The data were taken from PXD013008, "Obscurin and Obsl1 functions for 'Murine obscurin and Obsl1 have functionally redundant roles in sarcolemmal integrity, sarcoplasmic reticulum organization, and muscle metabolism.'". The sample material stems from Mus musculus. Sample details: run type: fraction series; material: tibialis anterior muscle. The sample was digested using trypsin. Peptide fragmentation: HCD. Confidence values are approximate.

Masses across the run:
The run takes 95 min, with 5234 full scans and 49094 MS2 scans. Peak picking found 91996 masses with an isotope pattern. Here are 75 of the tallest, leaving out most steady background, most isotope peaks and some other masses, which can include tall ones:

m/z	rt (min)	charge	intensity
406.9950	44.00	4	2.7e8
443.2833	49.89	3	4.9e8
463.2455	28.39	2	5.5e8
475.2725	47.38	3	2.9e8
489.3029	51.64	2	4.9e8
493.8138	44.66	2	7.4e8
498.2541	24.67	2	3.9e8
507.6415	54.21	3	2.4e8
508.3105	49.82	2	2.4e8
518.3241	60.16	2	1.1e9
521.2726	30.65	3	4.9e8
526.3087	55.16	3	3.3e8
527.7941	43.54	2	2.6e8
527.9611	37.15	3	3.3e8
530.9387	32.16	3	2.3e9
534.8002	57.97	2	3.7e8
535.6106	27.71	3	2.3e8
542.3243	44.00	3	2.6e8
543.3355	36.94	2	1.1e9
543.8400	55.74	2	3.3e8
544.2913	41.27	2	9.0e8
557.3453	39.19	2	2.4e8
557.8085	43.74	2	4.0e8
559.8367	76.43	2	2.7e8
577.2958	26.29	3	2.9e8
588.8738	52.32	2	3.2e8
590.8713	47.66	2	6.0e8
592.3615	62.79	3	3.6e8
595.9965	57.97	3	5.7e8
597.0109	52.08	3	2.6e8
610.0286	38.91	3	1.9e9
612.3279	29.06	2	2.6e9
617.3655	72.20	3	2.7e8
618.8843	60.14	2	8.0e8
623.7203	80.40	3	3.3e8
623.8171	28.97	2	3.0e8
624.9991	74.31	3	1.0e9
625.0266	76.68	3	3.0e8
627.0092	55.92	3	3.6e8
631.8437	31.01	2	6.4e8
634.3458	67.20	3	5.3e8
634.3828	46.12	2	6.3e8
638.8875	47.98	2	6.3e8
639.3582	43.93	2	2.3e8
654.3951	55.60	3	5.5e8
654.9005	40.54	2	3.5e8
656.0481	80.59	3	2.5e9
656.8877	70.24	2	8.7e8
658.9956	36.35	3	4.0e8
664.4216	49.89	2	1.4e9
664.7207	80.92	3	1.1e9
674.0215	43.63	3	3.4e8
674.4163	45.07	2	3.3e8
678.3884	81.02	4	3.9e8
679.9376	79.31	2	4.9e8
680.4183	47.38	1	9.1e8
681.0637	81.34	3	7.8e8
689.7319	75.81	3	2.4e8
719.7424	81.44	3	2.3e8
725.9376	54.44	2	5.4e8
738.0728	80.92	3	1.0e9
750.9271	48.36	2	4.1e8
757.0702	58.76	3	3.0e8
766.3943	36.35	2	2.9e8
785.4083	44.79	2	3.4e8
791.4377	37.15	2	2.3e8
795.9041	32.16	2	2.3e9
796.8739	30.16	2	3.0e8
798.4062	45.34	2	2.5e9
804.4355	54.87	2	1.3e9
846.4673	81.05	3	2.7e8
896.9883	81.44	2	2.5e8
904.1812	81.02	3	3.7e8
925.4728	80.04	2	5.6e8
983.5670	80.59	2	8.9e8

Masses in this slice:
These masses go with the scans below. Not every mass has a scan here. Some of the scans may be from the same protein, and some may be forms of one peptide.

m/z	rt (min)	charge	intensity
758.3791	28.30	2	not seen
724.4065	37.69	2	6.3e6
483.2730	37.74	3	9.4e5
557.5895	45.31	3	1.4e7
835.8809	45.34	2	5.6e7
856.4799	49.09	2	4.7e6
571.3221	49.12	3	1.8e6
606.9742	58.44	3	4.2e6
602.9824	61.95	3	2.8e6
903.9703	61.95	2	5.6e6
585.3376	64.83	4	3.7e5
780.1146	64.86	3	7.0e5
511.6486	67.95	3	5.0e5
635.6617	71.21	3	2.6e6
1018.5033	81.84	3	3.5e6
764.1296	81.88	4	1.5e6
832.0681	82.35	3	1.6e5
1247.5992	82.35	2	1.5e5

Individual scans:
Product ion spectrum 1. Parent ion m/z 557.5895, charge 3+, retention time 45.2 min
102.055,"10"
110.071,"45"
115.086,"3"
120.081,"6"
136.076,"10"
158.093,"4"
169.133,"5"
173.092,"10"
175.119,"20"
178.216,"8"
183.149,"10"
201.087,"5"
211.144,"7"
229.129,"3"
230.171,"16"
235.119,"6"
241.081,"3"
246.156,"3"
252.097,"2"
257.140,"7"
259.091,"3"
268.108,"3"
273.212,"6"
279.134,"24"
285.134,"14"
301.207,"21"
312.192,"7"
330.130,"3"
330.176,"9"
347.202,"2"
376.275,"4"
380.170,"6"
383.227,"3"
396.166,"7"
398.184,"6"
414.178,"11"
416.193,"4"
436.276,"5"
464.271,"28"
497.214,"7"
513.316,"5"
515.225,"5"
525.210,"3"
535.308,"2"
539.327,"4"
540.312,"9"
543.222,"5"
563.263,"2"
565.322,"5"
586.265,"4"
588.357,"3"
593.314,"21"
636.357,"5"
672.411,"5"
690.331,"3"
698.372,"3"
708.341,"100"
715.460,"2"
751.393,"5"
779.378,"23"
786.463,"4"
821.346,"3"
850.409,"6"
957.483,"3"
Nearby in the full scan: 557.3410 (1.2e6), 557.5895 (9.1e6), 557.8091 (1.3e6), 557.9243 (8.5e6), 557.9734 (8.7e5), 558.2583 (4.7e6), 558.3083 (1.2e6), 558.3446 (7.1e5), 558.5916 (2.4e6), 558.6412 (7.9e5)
Sequence: [+229.1629]-AYEDAAEEFHPY
Posterior probability: 99%
Source protein: Calsequestrin-1 (Casq1, O09165)
Peak identities:
708.341 → b4
110.071 → immonium H
464.271 → b2
279.134 → y2
779.378 → b5
301.207 → b1
593.314 → b3
230.171 → tag ion
285.134 → int(FH)
414.178 → int(EFH)
173.092 → int(AE-CO)
136.076 → immonium Y
102.055 → immonium E
257.140 → int(FH-CO)
396.166 → int(EFH-H2O)
235.119 → int(HP)
120.081 → immonium F
850.409 → b6
273.212 → a1
398.184 → y3-H2O
201.087 → int(AE)
565.322 → a3
436.276 → a2
543.222 → int(EEFH)
416.193 → y3
241.081 → int(EE-H2O)
821.346 → y6
690.331 → b4-H2O
330.130 → int(AEE)
259.091 → int(EE)
563.263 → y4

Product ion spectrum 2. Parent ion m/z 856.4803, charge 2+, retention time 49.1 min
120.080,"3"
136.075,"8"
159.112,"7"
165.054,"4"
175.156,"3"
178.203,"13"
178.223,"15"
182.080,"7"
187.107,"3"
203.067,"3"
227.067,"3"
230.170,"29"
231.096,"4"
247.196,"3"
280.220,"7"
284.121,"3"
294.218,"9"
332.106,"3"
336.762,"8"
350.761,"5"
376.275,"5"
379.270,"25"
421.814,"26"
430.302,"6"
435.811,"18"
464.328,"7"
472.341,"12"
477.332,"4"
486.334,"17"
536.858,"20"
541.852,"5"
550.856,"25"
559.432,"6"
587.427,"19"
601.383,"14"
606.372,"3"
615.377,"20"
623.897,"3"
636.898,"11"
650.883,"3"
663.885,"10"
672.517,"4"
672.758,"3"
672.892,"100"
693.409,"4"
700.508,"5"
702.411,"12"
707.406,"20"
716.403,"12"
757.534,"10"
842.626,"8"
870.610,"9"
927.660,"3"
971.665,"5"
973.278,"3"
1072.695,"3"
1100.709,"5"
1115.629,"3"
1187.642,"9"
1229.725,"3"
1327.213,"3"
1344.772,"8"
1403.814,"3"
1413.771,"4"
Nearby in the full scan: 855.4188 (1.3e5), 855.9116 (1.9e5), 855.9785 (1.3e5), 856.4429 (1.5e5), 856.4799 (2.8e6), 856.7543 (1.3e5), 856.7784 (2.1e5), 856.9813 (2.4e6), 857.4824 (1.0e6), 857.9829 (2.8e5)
Sequence: [+229.1629]-K[+229.1629]LGLTEEDSVY
Posterior probability: 99%
Source protein: Calsequestrin-1 (Casq1, O09165)
Peak identities:
672.892 → b8++
230.170 → tag ion
550.856 → b6++
707.406 → b9-H2O++
615.377 → b7++
587.427 → b1
486.334 → b5++
716.403 → b9++
757.534 → b3
663.885 → b8-H2O++
870.610 → b4
842.626 → a4
1344.772 → b8
136.075 → immonium Y
159.112 → int(SV-CO)
182.080 → y1
559.432 → a1
700.508 → b2
971.665 → b5
541.852 → b6-H2O++
1100.709 → b6
231.096 → int(TE)
672.517 → a2
477.332 → b5-H2O++
606.372 → b7-H2O++
203.067 → int(DS)
187.107 → int(SV)
332.106 → int(EDS)

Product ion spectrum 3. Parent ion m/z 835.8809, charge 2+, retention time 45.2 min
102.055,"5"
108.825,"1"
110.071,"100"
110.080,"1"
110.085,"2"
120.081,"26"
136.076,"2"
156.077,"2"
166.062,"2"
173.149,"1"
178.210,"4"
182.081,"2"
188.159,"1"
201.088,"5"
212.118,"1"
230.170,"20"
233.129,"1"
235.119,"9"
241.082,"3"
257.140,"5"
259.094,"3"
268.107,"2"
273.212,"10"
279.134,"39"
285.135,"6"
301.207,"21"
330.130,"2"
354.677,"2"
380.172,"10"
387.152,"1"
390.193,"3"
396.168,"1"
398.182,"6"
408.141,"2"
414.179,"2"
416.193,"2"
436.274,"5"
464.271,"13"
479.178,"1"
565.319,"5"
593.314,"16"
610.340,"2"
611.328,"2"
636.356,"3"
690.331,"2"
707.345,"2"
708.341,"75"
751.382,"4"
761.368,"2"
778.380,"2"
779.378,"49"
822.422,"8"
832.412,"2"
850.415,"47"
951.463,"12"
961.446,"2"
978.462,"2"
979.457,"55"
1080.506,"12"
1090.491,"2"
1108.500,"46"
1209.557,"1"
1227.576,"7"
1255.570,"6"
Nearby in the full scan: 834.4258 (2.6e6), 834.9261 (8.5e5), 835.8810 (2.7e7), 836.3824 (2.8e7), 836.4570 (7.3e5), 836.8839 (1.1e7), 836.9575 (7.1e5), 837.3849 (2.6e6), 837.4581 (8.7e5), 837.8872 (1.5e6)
The same neutral mass as scan 1, at another charge and at about the same time. The peaks in common include scan 1's b1, b2, b3, b4, b5, b6, y2 and y3.
Sequence: [+229.1629]-AYEDAAEEFHPY
Posterior probability: 99%
Source protein: Calsequestrin-1 (Casq1, O09165)
Peak identities:
110.071 → immonium H
708.341 → b4
979.457 → b7
779.378 → b5
850.415 → b6
1108.500 → b8
279.134 → y2
120.081 → immonium F
301.207 → b1
230.170 → tag ion
593.314 → b3
464.271 → b2
951.463 → a7
1080.506 → a8
273.212 → a1
235.119 → int(HP)
822.422 → a6
1227.576 → a9
1255.570 → b9
285.135 → int(FH)
398.182 → y3-H2O
565.319 → a3
102.055 → immonium E
436.274 → a2
257.140 → int(FH-CO)
201.088 → int(AE)
751.382 → a5
241.082 → int(EE-H2O)
259.094 → int(EE)
1090.491 → b8-H2O
408.141 → int(YED)
136.076 → immonium Y
414.179 → int(EFH)
182.081 → y1
330.130 → int(AEE)
961.446 → b7-H2O
761.368 → b5-H2O
690.331 → b4-H2O
416.193 → y3
832.412 → b6-H2O
479.178 → int(YEDA)
387.152 → int(EDAA)
396.168 → int(EFH-H2O)

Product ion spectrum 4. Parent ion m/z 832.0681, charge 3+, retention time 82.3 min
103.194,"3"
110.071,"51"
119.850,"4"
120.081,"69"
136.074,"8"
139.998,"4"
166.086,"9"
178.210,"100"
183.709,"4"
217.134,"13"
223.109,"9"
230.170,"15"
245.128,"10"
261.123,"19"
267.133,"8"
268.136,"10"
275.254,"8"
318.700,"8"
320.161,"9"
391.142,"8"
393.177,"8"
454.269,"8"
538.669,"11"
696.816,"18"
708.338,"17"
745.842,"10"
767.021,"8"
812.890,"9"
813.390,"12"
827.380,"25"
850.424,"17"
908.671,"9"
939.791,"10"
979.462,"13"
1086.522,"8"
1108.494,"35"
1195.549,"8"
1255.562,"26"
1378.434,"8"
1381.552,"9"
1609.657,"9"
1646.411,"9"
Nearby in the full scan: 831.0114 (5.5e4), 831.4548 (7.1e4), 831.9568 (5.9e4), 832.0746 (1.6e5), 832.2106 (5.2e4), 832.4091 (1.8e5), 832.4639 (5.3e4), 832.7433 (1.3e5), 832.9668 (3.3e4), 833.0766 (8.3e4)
Relative to scan 3, this peptide measures about 823.44 Da heavier. The peaks in common include scan 3's b4, b6, b7, b8 and b9.
Sequence: [+229.1629]-AYEDAAEEFHPYIPFFATF
Posterior probability: 90%
Source protein: Calsequestrin-1 (Casq1, O09165)
Peak identities:
120.081 → immonium F
110.071 → immonium H
1108.494 → b8
1255.562 → b9
261.123 → int(PY)
696.816 → b10++
708.338 → b4
850.424 → b6
230.170 → tag ion
979.462 → b7
217.134 → int(PF-CO)
245.128 → int(PF)
166.086 → y1
320.161 → y3-H2O
267.133 → y2
136.074 → immonium Y

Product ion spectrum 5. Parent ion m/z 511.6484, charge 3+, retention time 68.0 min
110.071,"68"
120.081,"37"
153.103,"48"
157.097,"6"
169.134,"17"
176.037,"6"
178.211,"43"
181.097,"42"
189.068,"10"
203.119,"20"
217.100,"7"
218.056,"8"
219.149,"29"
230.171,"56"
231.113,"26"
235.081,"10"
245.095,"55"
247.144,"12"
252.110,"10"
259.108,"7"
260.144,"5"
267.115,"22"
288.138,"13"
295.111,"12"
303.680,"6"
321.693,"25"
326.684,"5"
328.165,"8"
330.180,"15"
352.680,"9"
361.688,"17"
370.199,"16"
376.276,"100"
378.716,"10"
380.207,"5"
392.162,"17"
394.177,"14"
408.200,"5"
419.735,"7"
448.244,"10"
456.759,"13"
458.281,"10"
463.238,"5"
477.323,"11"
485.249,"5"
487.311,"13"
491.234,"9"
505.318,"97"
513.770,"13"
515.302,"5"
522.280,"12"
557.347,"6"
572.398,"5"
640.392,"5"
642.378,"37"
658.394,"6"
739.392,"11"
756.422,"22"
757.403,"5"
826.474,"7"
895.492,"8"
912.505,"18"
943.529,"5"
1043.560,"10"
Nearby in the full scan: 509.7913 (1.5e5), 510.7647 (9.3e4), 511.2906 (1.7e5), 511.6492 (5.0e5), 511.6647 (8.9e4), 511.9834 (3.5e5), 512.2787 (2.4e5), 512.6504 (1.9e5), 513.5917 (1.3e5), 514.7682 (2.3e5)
Sequence: [+229.1629]-LDVTLGDLTK[+229.1629]
Posterior probability: 80%
Source protein: Phosphatidylinositol 3,4,5-trisphosphate 5-phosphatase 2 (Inppl1, Q6P549), if the peptide is right
Peak identities:
376.276 → y1
230.171 → tag ion
477.323 → y2
458.281 → b2
658.394 → b4
557.347 → b3
640.392 → b4-H2O
943.529 → b7
572.398 → y3-H2O

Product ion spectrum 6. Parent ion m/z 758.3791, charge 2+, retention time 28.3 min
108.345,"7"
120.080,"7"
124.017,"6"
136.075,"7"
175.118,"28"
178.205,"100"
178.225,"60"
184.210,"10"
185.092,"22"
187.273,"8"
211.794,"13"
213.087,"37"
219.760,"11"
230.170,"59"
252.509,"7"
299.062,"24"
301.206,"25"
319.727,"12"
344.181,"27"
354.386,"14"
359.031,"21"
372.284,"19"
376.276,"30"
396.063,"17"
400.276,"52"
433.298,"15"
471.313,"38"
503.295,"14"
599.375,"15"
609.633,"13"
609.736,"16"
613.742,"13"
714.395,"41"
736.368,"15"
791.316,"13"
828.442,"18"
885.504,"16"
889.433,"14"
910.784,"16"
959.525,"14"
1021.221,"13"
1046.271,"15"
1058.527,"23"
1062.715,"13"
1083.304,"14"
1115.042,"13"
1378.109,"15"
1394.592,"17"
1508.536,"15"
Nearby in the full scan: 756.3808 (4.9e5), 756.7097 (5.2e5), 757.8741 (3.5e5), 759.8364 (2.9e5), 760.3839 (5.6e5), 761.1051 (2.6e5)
Sequence: [+229.1629]-AVAQDNTENPDL
Posterior probability: 99%
Source protein: Calsequestrin-1 (Casq1, O09165)
Peak identities:
230.170 → tag ion
400.276 → b2
714.395 → b5
471.313 → b3
344.181 → y3
301.206 → b1
1058.527 → b8
372.284 → a2
828.442 → b6
599.375 → b4

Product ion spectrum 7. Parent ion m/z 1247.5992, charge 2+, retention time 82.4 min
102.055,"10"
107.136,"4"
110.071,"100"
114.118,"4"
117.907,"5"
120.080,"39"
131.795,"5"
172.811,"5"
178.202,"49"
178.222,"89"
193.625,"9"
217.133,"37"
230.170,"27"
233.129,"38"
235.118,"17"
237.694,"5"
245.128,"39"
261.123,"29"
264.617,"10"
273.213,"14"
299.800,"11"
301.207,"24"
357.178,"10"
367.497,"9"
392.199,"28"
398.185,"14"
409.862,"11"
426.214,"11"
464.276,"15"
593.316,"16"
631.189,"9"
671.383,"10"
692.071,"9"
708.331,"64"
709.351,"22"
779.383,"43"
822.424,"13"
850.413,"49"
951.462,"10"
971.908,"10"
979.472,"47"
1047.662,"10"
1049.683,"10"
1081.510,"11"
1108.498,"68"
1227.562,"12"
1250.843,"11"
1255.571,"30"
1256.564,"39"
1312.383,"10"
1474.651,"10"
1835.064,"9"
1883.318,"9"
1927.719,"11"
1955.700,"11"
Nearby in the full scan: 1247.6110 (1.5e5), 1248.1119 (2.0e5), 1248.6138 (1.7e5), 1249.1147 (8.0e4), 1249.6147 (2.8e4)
The same neutral mass as scan 4, in a different charge state and at about the same time. Recurring here: scan 4's b4, b6, b7, b8 and b9.
Sequence: [+229.1629]-AYEDAAEEFHPYIPFFATF
Posterior probability: 99%
Source protein: Calsequestrin-1 (Casq1, O09165)
Peak identities:
110.071 → immonium H
1108.498 → b8
708.331 → b4
850.413 → b6
979.472 → b7
779.383 → b5
1256.564 → b9 13C
245.128 → int(PF)
120.080 → immonium F
233.129 → int(PY-CO)
217.133 → int(PF-CO)
1255.571 → b9
261.123 → int(PY)
392.199 → int(PFF)
230.170 → tag ion
301.207 → b1
235.118 → int(HP)
593.316 → b3
464.276 → b2
273.213 → a1
398.185 → int(HPY)
822.424 → a6
102.055 → immonium E
951.462 → a7

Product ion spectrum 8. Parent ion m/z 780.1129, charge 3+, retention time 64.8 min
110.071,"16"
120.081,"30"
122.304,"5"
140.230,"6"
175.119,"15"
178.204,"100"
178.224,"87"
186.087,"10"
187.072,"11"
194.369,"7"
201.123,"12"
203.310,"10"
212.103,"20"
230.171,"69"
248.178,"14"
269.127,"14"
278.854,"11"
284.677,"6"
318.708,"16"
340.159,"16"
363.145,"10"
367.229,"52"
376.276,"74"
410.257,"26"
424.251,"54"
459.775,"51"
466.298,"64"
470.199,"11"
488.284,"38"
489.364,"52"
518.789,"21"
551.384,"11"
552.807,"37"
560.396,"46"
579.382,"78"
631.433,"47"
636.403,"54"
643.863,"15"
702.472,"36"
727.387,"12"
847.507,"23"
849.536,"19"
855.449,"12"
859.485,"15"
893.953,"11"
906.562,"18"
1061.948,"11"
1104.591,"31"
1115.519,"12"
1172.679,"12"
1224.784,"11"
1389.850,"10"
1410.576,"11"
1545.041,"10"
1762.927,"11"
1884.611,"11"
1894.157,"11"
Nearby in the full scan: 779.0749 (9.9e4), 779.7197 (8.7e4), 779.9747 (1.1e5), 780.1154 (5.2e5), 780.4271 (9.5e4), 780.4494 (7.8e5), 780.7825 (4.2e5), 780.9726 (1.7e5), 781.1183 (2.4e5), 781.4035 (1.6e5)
Sequence: [+229.1629]-HVLGPNAGEVTQGFAAALK[+229.1629]
Posterior probability: 99%
Source protein: Thioredoxin reductase 1, cytoplasmic (Txnrd1, Q9JMH6)
Peak identities:
579.382 → b3
376.276 → y1
230.171 → tag ion
466.298 → b2
424.251 → b6++
636.403 → b4
489.364 → y2
367.229 → b1
459.775 → b7++
631.433 → y4
560.396 → y3
488.284 → b8++
552.807 → b9++
702.472 → y5
1104.591 → b9
120.081 → immonium F
847.507 → b6
212.103 → int(PN)
849.536 → y6
906.562 → y7
340.159 → int(GPNA)
318.708 → b4++
110.071 → immonium H
643.863 → b11-H2O++
269.127 → int(GPN)
201.123 → int(VT)
551.384 → a3
187.072 → int(GE)
186.087 → int(NA)

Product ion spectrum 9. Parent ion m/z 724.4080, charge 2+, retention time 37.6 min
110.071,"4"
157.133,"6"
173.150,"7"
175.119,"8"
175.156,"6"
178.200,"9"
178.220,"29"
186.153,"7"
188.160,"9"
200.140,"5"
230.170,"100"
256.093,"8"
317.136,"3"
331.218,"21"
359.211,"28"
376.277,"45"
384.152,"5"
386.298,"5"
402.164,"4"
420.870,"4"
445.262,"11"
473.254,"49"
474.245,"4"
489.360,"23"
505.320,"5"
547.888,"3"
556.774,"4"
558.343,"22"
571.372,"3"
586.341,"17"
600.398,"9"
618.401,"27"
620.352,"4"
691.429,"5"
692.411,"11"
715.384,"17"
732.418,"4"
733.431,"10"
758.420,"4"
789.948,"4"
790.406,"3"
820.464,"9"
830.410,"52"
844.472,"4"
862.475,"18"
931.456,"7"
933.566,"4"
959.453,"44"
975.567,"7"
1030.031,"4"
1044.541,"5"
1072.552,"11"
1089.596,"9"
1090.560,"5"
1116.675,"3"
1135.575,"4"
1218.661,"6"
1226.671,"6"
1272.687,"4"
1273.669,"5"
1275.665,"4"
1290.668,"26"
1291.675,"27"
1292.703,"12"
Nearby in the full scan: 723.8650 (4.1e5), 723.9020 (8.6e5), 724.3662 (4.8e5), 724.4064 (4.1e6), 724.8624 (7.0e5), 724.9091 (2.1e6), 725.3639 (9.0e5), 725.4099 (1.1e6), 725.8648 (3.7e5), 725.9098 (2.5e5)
Sequence: [+229.1629]-ENIEDEIK[+229.1629]
Posterior probability: 99%
Source protein: Calsequestrin-1 (Casq1, O09165)
Peak identities:
230.170 → tag ion
830.410 → b5
473.254 → b2
376.277 → y1
959.453 → b6
359.211 → b1
618.401 → y3
489.360 → y2
558.343 → a3
331.218 → a1
862.475 → y5
586.341 → b3
715.384 → b4
445.262 → a2
733.431 → y4
1089.596 → y7
600.398 → y3-H2O
931.456 → a6
975.567 → y6
844.472 → y5-H2O

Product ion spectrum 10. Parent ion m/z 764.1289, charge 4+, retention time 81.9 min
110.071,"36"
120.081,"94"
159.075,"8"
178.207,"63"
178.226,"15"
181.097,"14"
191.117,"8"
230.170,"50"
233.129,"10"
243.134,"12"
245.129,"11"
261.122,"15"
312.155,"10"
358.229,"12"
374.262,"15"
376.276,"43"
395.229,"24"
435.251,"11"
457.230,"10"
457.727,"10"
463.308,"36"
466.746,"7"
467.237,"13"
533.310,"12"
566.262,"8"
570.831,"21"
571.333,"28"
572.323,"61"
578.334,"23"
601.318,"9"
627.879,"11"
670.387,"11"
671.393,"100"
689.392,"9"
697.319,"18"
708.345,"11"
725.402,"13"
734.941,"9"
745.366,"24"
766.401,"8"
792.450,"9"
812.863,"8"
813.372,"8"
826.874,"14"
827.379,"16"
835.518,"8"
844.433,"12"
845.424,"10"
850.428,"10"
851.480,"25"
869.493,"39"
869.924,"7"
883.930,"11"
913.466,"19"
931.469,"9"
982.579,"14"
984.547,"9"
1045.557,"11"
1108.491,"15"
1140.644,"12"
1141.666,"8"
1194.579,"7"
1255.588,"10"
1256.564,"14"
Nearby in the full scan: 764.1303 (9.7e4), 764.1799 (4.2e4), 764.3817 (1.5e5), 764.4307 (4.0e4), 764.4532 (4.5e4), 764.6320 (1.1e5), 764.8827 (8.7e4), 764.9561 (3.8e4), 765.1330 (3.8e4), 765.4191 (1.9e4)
Against scan 4, the neutral mass is about 559.30 Da heavier. Recurring here: scan 4's b4 and b8. Moved by the same mass: that scan's y1 to 725.402 (y4 here).
Sequence: [+229.1629]-AYEDAAEEFHPYIPFFATFDSK[+229.1629]
Posterior probability: 90%
Source protein: Calsequestrin-1 (Casq1, O09165)
Peak identities:
120.081 → immonium F
230.170 → tag ion
376.276 → y1
110.071 → immonium H
463.308 → y2
578.334 → y3
827.379 → b12++ 13C
1108.491 → b8
826.874 → b12++
725.402 → y4
708.345 → b4

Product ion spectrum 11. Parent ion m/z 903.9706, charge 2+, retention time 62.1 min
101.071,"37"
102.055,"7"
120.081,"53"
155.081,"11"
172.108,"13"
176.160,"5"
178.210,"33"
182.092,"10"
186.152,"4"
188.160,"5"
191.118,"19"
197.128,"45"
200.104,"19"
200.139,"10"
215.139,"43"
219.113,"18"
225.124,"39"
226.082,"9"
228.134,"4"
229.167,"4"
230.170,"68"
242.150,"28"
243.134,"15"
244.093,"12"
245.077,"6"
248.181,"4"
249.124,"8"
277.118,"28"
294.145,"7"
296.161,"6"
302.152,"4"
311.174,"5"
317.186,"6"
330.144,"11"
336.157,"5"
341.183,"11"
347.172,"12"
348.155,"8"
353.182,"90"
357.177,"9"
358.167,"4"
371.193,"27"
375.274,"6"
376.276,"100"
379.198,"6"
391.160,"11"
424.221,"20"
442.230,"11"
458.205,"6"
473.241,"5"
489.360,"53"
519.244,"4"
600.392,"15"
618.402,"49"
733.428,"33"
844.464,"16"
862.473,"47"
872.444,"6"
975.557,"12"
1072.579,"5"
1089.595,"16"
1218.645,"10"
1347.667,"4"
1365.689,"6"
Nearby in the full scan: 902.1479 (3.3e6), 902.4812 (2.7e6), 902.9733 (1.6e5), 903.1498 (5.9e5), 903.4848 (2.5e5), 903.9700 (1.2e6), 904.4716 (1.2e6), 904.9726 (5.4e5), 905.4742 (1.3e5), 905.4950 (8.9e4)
Relative to scan 9, this peptide measures about 359.13 Da heavier. The peaks in common include that scan's y1, y2, y3, y4, y5, y6 and y7.
Sequence: ELQAFENIEDEIK[+229.1629]
Posterior probability: 99%
Source protein: Calsequestrin-1 (Casq1, O09165)
Peak identities:
376.276 → y1
353.182 → b3-H2O
230.170 → tag ion
120.081 → immonium F
489.360 → y2
618.402 → y3
862.473 → y5
215.139 → a2
225.124 → b2-H2O
101.071 → immonium Q
733.428 → y4
242.150 → int(LQ)
277.118 → int(FE)
371.193 → b3
424.221 → b4-H2O
200.104 → int(QA)
191.118 → int(AF-CO)
219.113 → int(AF)
1089.595 → y7
844.464 → y5-H2O
243.134 → b2
600.392 → y3-H2O
172.108 → int(QA-CO)
975.557 → y6
244.093 → int(EN)
347.172 → int(QAF)
391.160 → int(FEN)
442.230 → b4
330.144 → int(AFE-H2O)
1218.645 → y8
200.139 → int(NI-CO)
226.082 → int(EN-H2O)
357.177 → int(ENI)
348.155 → int(AFE)
249.124 → int(FE-CO)
102.055 → a1
245.077 → int(ED)
1072.579 → y7-NH3
228.134 → int(NI)

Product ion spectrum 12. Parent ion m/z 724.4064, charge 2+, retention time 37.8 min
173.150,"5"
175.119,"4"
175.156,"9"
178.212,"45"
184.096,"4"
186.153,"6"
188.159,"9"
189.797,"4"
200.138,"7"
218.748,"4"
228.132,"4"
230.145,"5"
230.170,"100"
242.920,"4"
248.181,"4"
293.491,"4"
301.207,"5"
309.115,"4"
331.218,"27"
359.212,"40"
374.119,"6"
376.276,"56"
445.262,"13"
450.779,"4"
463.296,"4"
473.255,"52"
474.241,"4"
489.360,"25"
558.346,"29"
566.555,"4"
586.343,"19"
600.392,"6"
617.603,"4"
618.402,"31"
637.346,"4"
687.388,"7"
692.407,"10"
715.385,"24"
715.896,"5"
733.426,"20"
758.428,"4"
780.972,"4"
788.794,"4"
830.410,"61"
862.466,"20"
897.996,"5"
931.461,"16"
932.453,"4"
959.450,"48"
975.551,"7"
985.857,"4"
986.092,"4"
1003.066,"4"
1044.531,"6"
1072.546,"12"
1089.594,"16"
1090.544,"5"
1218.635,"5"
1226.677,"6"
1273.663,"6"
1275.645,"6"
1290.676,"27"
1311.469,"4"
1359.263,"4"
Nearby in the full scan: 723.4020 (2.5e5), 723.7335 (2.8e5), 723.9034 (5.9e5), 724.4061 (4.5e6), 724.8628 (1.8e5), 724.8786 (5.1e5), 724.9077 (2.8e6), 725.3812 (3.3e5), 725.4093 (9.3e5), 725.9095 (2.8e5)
Same precursor as scan 9 and at about the same time. Shared peaks include scan 9's b6, y1, y2, y3, y4, y5, y6 and y7.
Sequence: [+229.1629]-ENIEDEIK[+229.1629]
Posterior probability: 99%
Source protein: Calsequestrin-1 (Casq1, O09165)
Peak identities:
230.170 → tag ion
830.410 → b5
376.276 → y1
473.255 → b2
959.450 → b6
359.212 → b1
618.402 → y3
558.346 → a3
331.218 → a1
489.360 → y2
715.385 → b4
733.426 → y4
862.466 → y5
586.343 → b3
931.461 → a6
1089.594 → y7
445.262 → a2
1072.546 → b7
687.388 → a4
975.551 → y6
200.138 → int(NI-CO)
374.119 → int(EDE)
600.392 → y3-H2O
715.896 → precursor-NH3++
228.132 → int(NI)

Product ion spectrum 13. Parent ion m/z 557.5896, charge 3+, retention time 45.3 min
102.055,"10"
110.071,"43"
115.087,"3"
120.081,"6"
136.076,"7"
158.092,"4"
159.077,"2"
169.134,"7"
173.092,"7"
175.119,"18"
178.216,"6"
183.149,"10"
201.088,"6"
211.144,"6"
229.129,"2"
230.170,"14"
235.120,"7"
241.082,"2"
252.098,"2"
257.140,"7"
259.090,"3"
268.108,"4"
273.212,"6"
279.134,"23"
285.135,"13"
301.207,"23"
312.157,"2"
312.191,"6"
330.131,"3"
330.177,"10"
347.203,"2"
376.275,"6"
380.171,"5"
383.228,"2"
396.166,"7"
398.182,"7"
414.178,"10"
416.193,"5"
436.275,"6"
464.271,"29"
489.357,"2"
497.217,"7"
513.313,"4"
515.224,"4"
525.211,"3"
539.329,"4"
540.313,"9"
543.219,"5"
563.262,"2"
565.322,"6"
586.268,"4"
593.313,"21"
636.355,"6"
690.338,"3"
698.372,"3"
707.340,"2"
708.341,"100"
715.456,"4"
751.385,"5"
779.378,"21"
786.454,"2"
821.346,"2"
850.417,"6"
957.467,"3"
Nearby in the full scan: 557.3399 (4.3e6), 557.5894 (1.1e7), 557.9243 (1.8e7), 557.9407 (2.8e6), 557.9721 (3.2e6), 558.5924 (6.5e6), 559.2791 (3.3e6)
Same neutral mass as scan 3, at another charge and at about the same time. Recurring here: scan 3's b1, b2, b3, b4, b5, b6, y2 and y3.
Sequence: [+229.1629]-AYEDAAEEFHPY
Posterior probability: 99%
Source protein: Calsequestrin-1 (Casq1, O09165)
Peak identities:
708.341 → b4
110.071 → immonium H
464.271 → b2
279.134 → y2
301.207 → b1
779.378 → b5
593.313 → b3
230.170 → tag ion
285.135 → int(FH)
414.178 → int(EFH)
102.055 → immonium E
173.092 → int(AE-CO)
257.140 → int(FH-CO)
136.076 → immonium Y
398.182 → y3-H2O
235.120 → int(HP)
396.166 → int(EFH-H2O)
273.212 → a1
120.081 → immonium F
201.088 → int(AE)
436.275 → a2
565.322 → a3
850.417 → b6
751.385 → a5
543.219 → int(EEFH)
416.193 → y3
259.090 → int(EE)
330.131 → int(AEE)
241.082 → int(EE-H2O)
563.262 → y4
821.346 → y6

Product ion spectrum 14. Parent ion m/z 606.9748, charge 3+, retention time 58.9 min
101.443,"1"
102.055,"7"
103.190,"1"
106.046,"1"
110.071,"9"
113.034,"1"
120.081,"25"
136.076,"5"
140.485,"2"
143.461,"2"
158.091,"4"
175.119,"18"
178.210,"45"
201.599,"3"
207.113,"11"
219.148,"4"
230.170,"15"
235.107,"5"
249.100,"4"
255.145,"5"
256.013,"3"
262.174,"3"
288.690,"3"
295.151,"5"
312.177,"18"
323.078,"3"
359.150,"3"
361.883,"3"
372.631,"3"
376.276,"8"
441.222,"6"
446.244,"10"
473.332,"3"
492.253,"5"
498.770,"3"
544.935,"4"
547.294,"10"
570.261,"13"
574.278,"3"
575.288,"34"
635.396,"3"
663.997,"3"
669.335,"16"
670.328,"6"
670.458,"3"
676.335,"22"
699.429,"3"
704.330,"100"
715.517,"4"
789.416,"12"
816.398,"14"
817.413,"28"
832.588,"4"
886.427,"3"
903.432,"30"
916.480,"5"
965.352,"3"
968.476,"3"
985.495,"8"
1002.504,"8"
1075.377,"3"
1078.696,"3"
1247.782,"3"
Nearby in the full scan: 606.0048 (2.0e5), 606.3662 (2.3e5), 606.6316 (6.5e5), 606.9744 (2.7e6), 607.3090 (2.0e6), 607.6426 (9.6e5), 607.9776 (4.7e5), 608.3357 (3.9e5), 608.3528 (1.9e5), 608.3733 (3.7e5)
Sequence: [+229.1629]-SEEEIVSFVEEHR
Posterior probability: 99%
Source protein: Calsequestrin-1 (Casq1, O09165)
Peak identities:
704.330 → b4
575.288 → b3
903.432 → y7
817.413 → b5
120.081 → immonium F
676.335 → a4
312.177 → y2
175.119 → y1
669.335 → y5
230.170 → tag ion
816.398 → y6
570.261 → y4
789.416 → a5
207.113 → int(SF-CO)
446.244 → b2
547.294 → a3
110.071 → immonium H
985.495 → b7-H2O
1002.504 → y8
102.055 → immonium E
441.222 → y3
235.107 → int(SF)
295.151 → y2-NH3
916.480 → b6
158.091 → y1-NH3

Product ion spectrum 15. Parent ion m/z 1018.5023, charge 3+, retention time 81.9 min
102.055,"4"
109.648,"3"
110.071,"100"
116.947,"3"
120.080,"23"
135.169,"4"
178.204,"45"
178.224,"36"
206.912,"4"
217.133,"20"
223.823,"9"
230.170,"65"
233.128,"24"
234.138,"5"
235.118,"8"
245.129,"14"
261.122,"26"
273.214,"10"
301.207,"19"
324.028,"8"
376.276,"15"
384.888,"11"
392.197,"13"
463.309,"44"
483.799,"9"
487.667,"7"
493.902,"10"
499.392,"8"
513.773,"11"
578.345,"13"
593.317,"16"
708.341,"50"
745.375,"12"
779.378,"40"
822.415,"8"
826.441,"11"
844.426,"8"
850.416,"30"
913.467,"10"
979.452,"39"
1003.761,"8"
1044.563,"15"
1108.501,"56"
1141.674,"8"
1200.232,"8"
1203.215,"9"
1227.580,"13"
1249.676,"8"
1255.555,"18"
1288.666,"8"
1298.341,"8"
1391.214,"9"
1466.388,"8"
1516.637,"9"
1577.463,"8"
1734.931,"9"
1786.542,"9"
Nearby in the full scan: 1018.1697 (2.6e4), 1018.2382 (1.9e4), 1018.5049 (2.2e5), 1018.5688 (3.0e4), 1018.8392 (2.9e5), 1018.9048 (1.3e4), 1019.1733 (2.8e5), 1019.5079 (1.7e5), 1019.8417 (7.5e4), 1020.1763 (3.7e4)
Same neutral mass as scan 10, at another charge and at about the same time. The peaks in common include scan 10's b4, b8, y1, y2 and y3.
Sequence: [+229.1629]-AYEDAAEEFHPYIPFFATFDSK[+229.1629]
Posterior probability: 99%
Source protein: Calsequestrin-1 (Casq1, O09165)
Peak identities:
110.071 → immonium H
230.170 → tag ion
1108.501 → b8
708.341 → b4
463.309 → y2
779.378 → b5
979.452 → b7
850.416 → b6
261.122 → int(PY)
233.128 → int(PY-CO)
120.080 → immonium F
217.133 → int(PF-CO)
301.207 → b1
1255.555 → b9
593.317 → b3
1044.563 → y7
376.276 → y1
245.129 → int(PF)
578.345 → y3
1227.580 → a9
392.197 → int(PFF)
513.773 → y7-H2O++
826.441 → y5
273.214 → a1
1288.666 → y9
235.118 → int(HP)
822.415 → a6
102.055 → immonium E

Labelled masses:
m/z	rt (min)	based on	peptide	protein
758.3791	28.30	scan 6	[+229.1629]-AVAQDNTENPDL	Casq1
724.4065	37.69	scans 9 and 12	[+229.1629]-ENIEDEIK[+229.1629]	Casq1
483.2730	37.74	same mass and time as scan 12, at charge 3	[+229.1629]-ENIEDEIK[+229.1629]	Casq1
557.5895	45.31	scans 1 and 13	[+229.1629]-AYEDAAEEFHPY	Casq1
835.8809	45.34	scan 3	[+229.1629]-AYEDAAEEFHPY	Casq1
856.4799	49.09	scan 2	[+229.1629]-K[+229.1629]LGLTEEDSVY	Casq1
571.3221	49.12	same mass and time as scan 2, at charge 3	[+229.1629]-K[+229.1629]LGLTEEDSVY	Casq1
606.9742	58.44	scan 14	[+229.1629]-SEEEIVSFVEEHR	Casq1
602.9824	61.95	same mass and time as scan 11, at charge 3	ELQAFENIEDEIK[+229.1629]	Casq1
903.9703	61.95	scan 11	ELQAFENIEDEIK[+229.1629]	Casq1
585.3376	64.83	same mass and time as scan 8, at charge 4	[+229.1629]-HVLGPNAGEVTQGFAAALK[+229.1629]	Txnrd1
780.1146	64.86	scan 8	[+229.1629]-HVLGPNAGEVTQGFAAALK[+229.1629]	Txnrd1
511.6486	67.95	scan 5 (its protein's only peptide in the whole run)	[+229.1629]-LDVTLGDLTK[+229.1629] (uncertain)	Inppl1, if the peptide is right (rests on one peptide)
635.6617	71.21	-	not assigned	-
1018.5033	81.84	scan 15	[+229.1629]-AYEDAAEEFHPYIPFFATFDSK[+229.1629]	Casq1
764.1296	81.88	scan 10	[+229.1629]-AYEDAAEEFHPYIPFFATFDSK[+229.1629]	Casq1
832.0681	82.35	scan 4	[+229.1629]-AYEDAAEEFHPYIPFFATF	Casq1
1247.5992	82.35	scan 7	[+229.1629]-AYEDAAEEFHPYIPFFATF	Casq1

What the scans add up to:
- Scans 1, 2, 3, 4, 6, 7, 9, 10, 11, 12, 13, 14 and 15: 8 peptides of Calsequestrin-1 (Casq1, O09165). These scans cover residues 120-130, 169-181, 196-217, 248-260 and 305-316 of its 405 residues.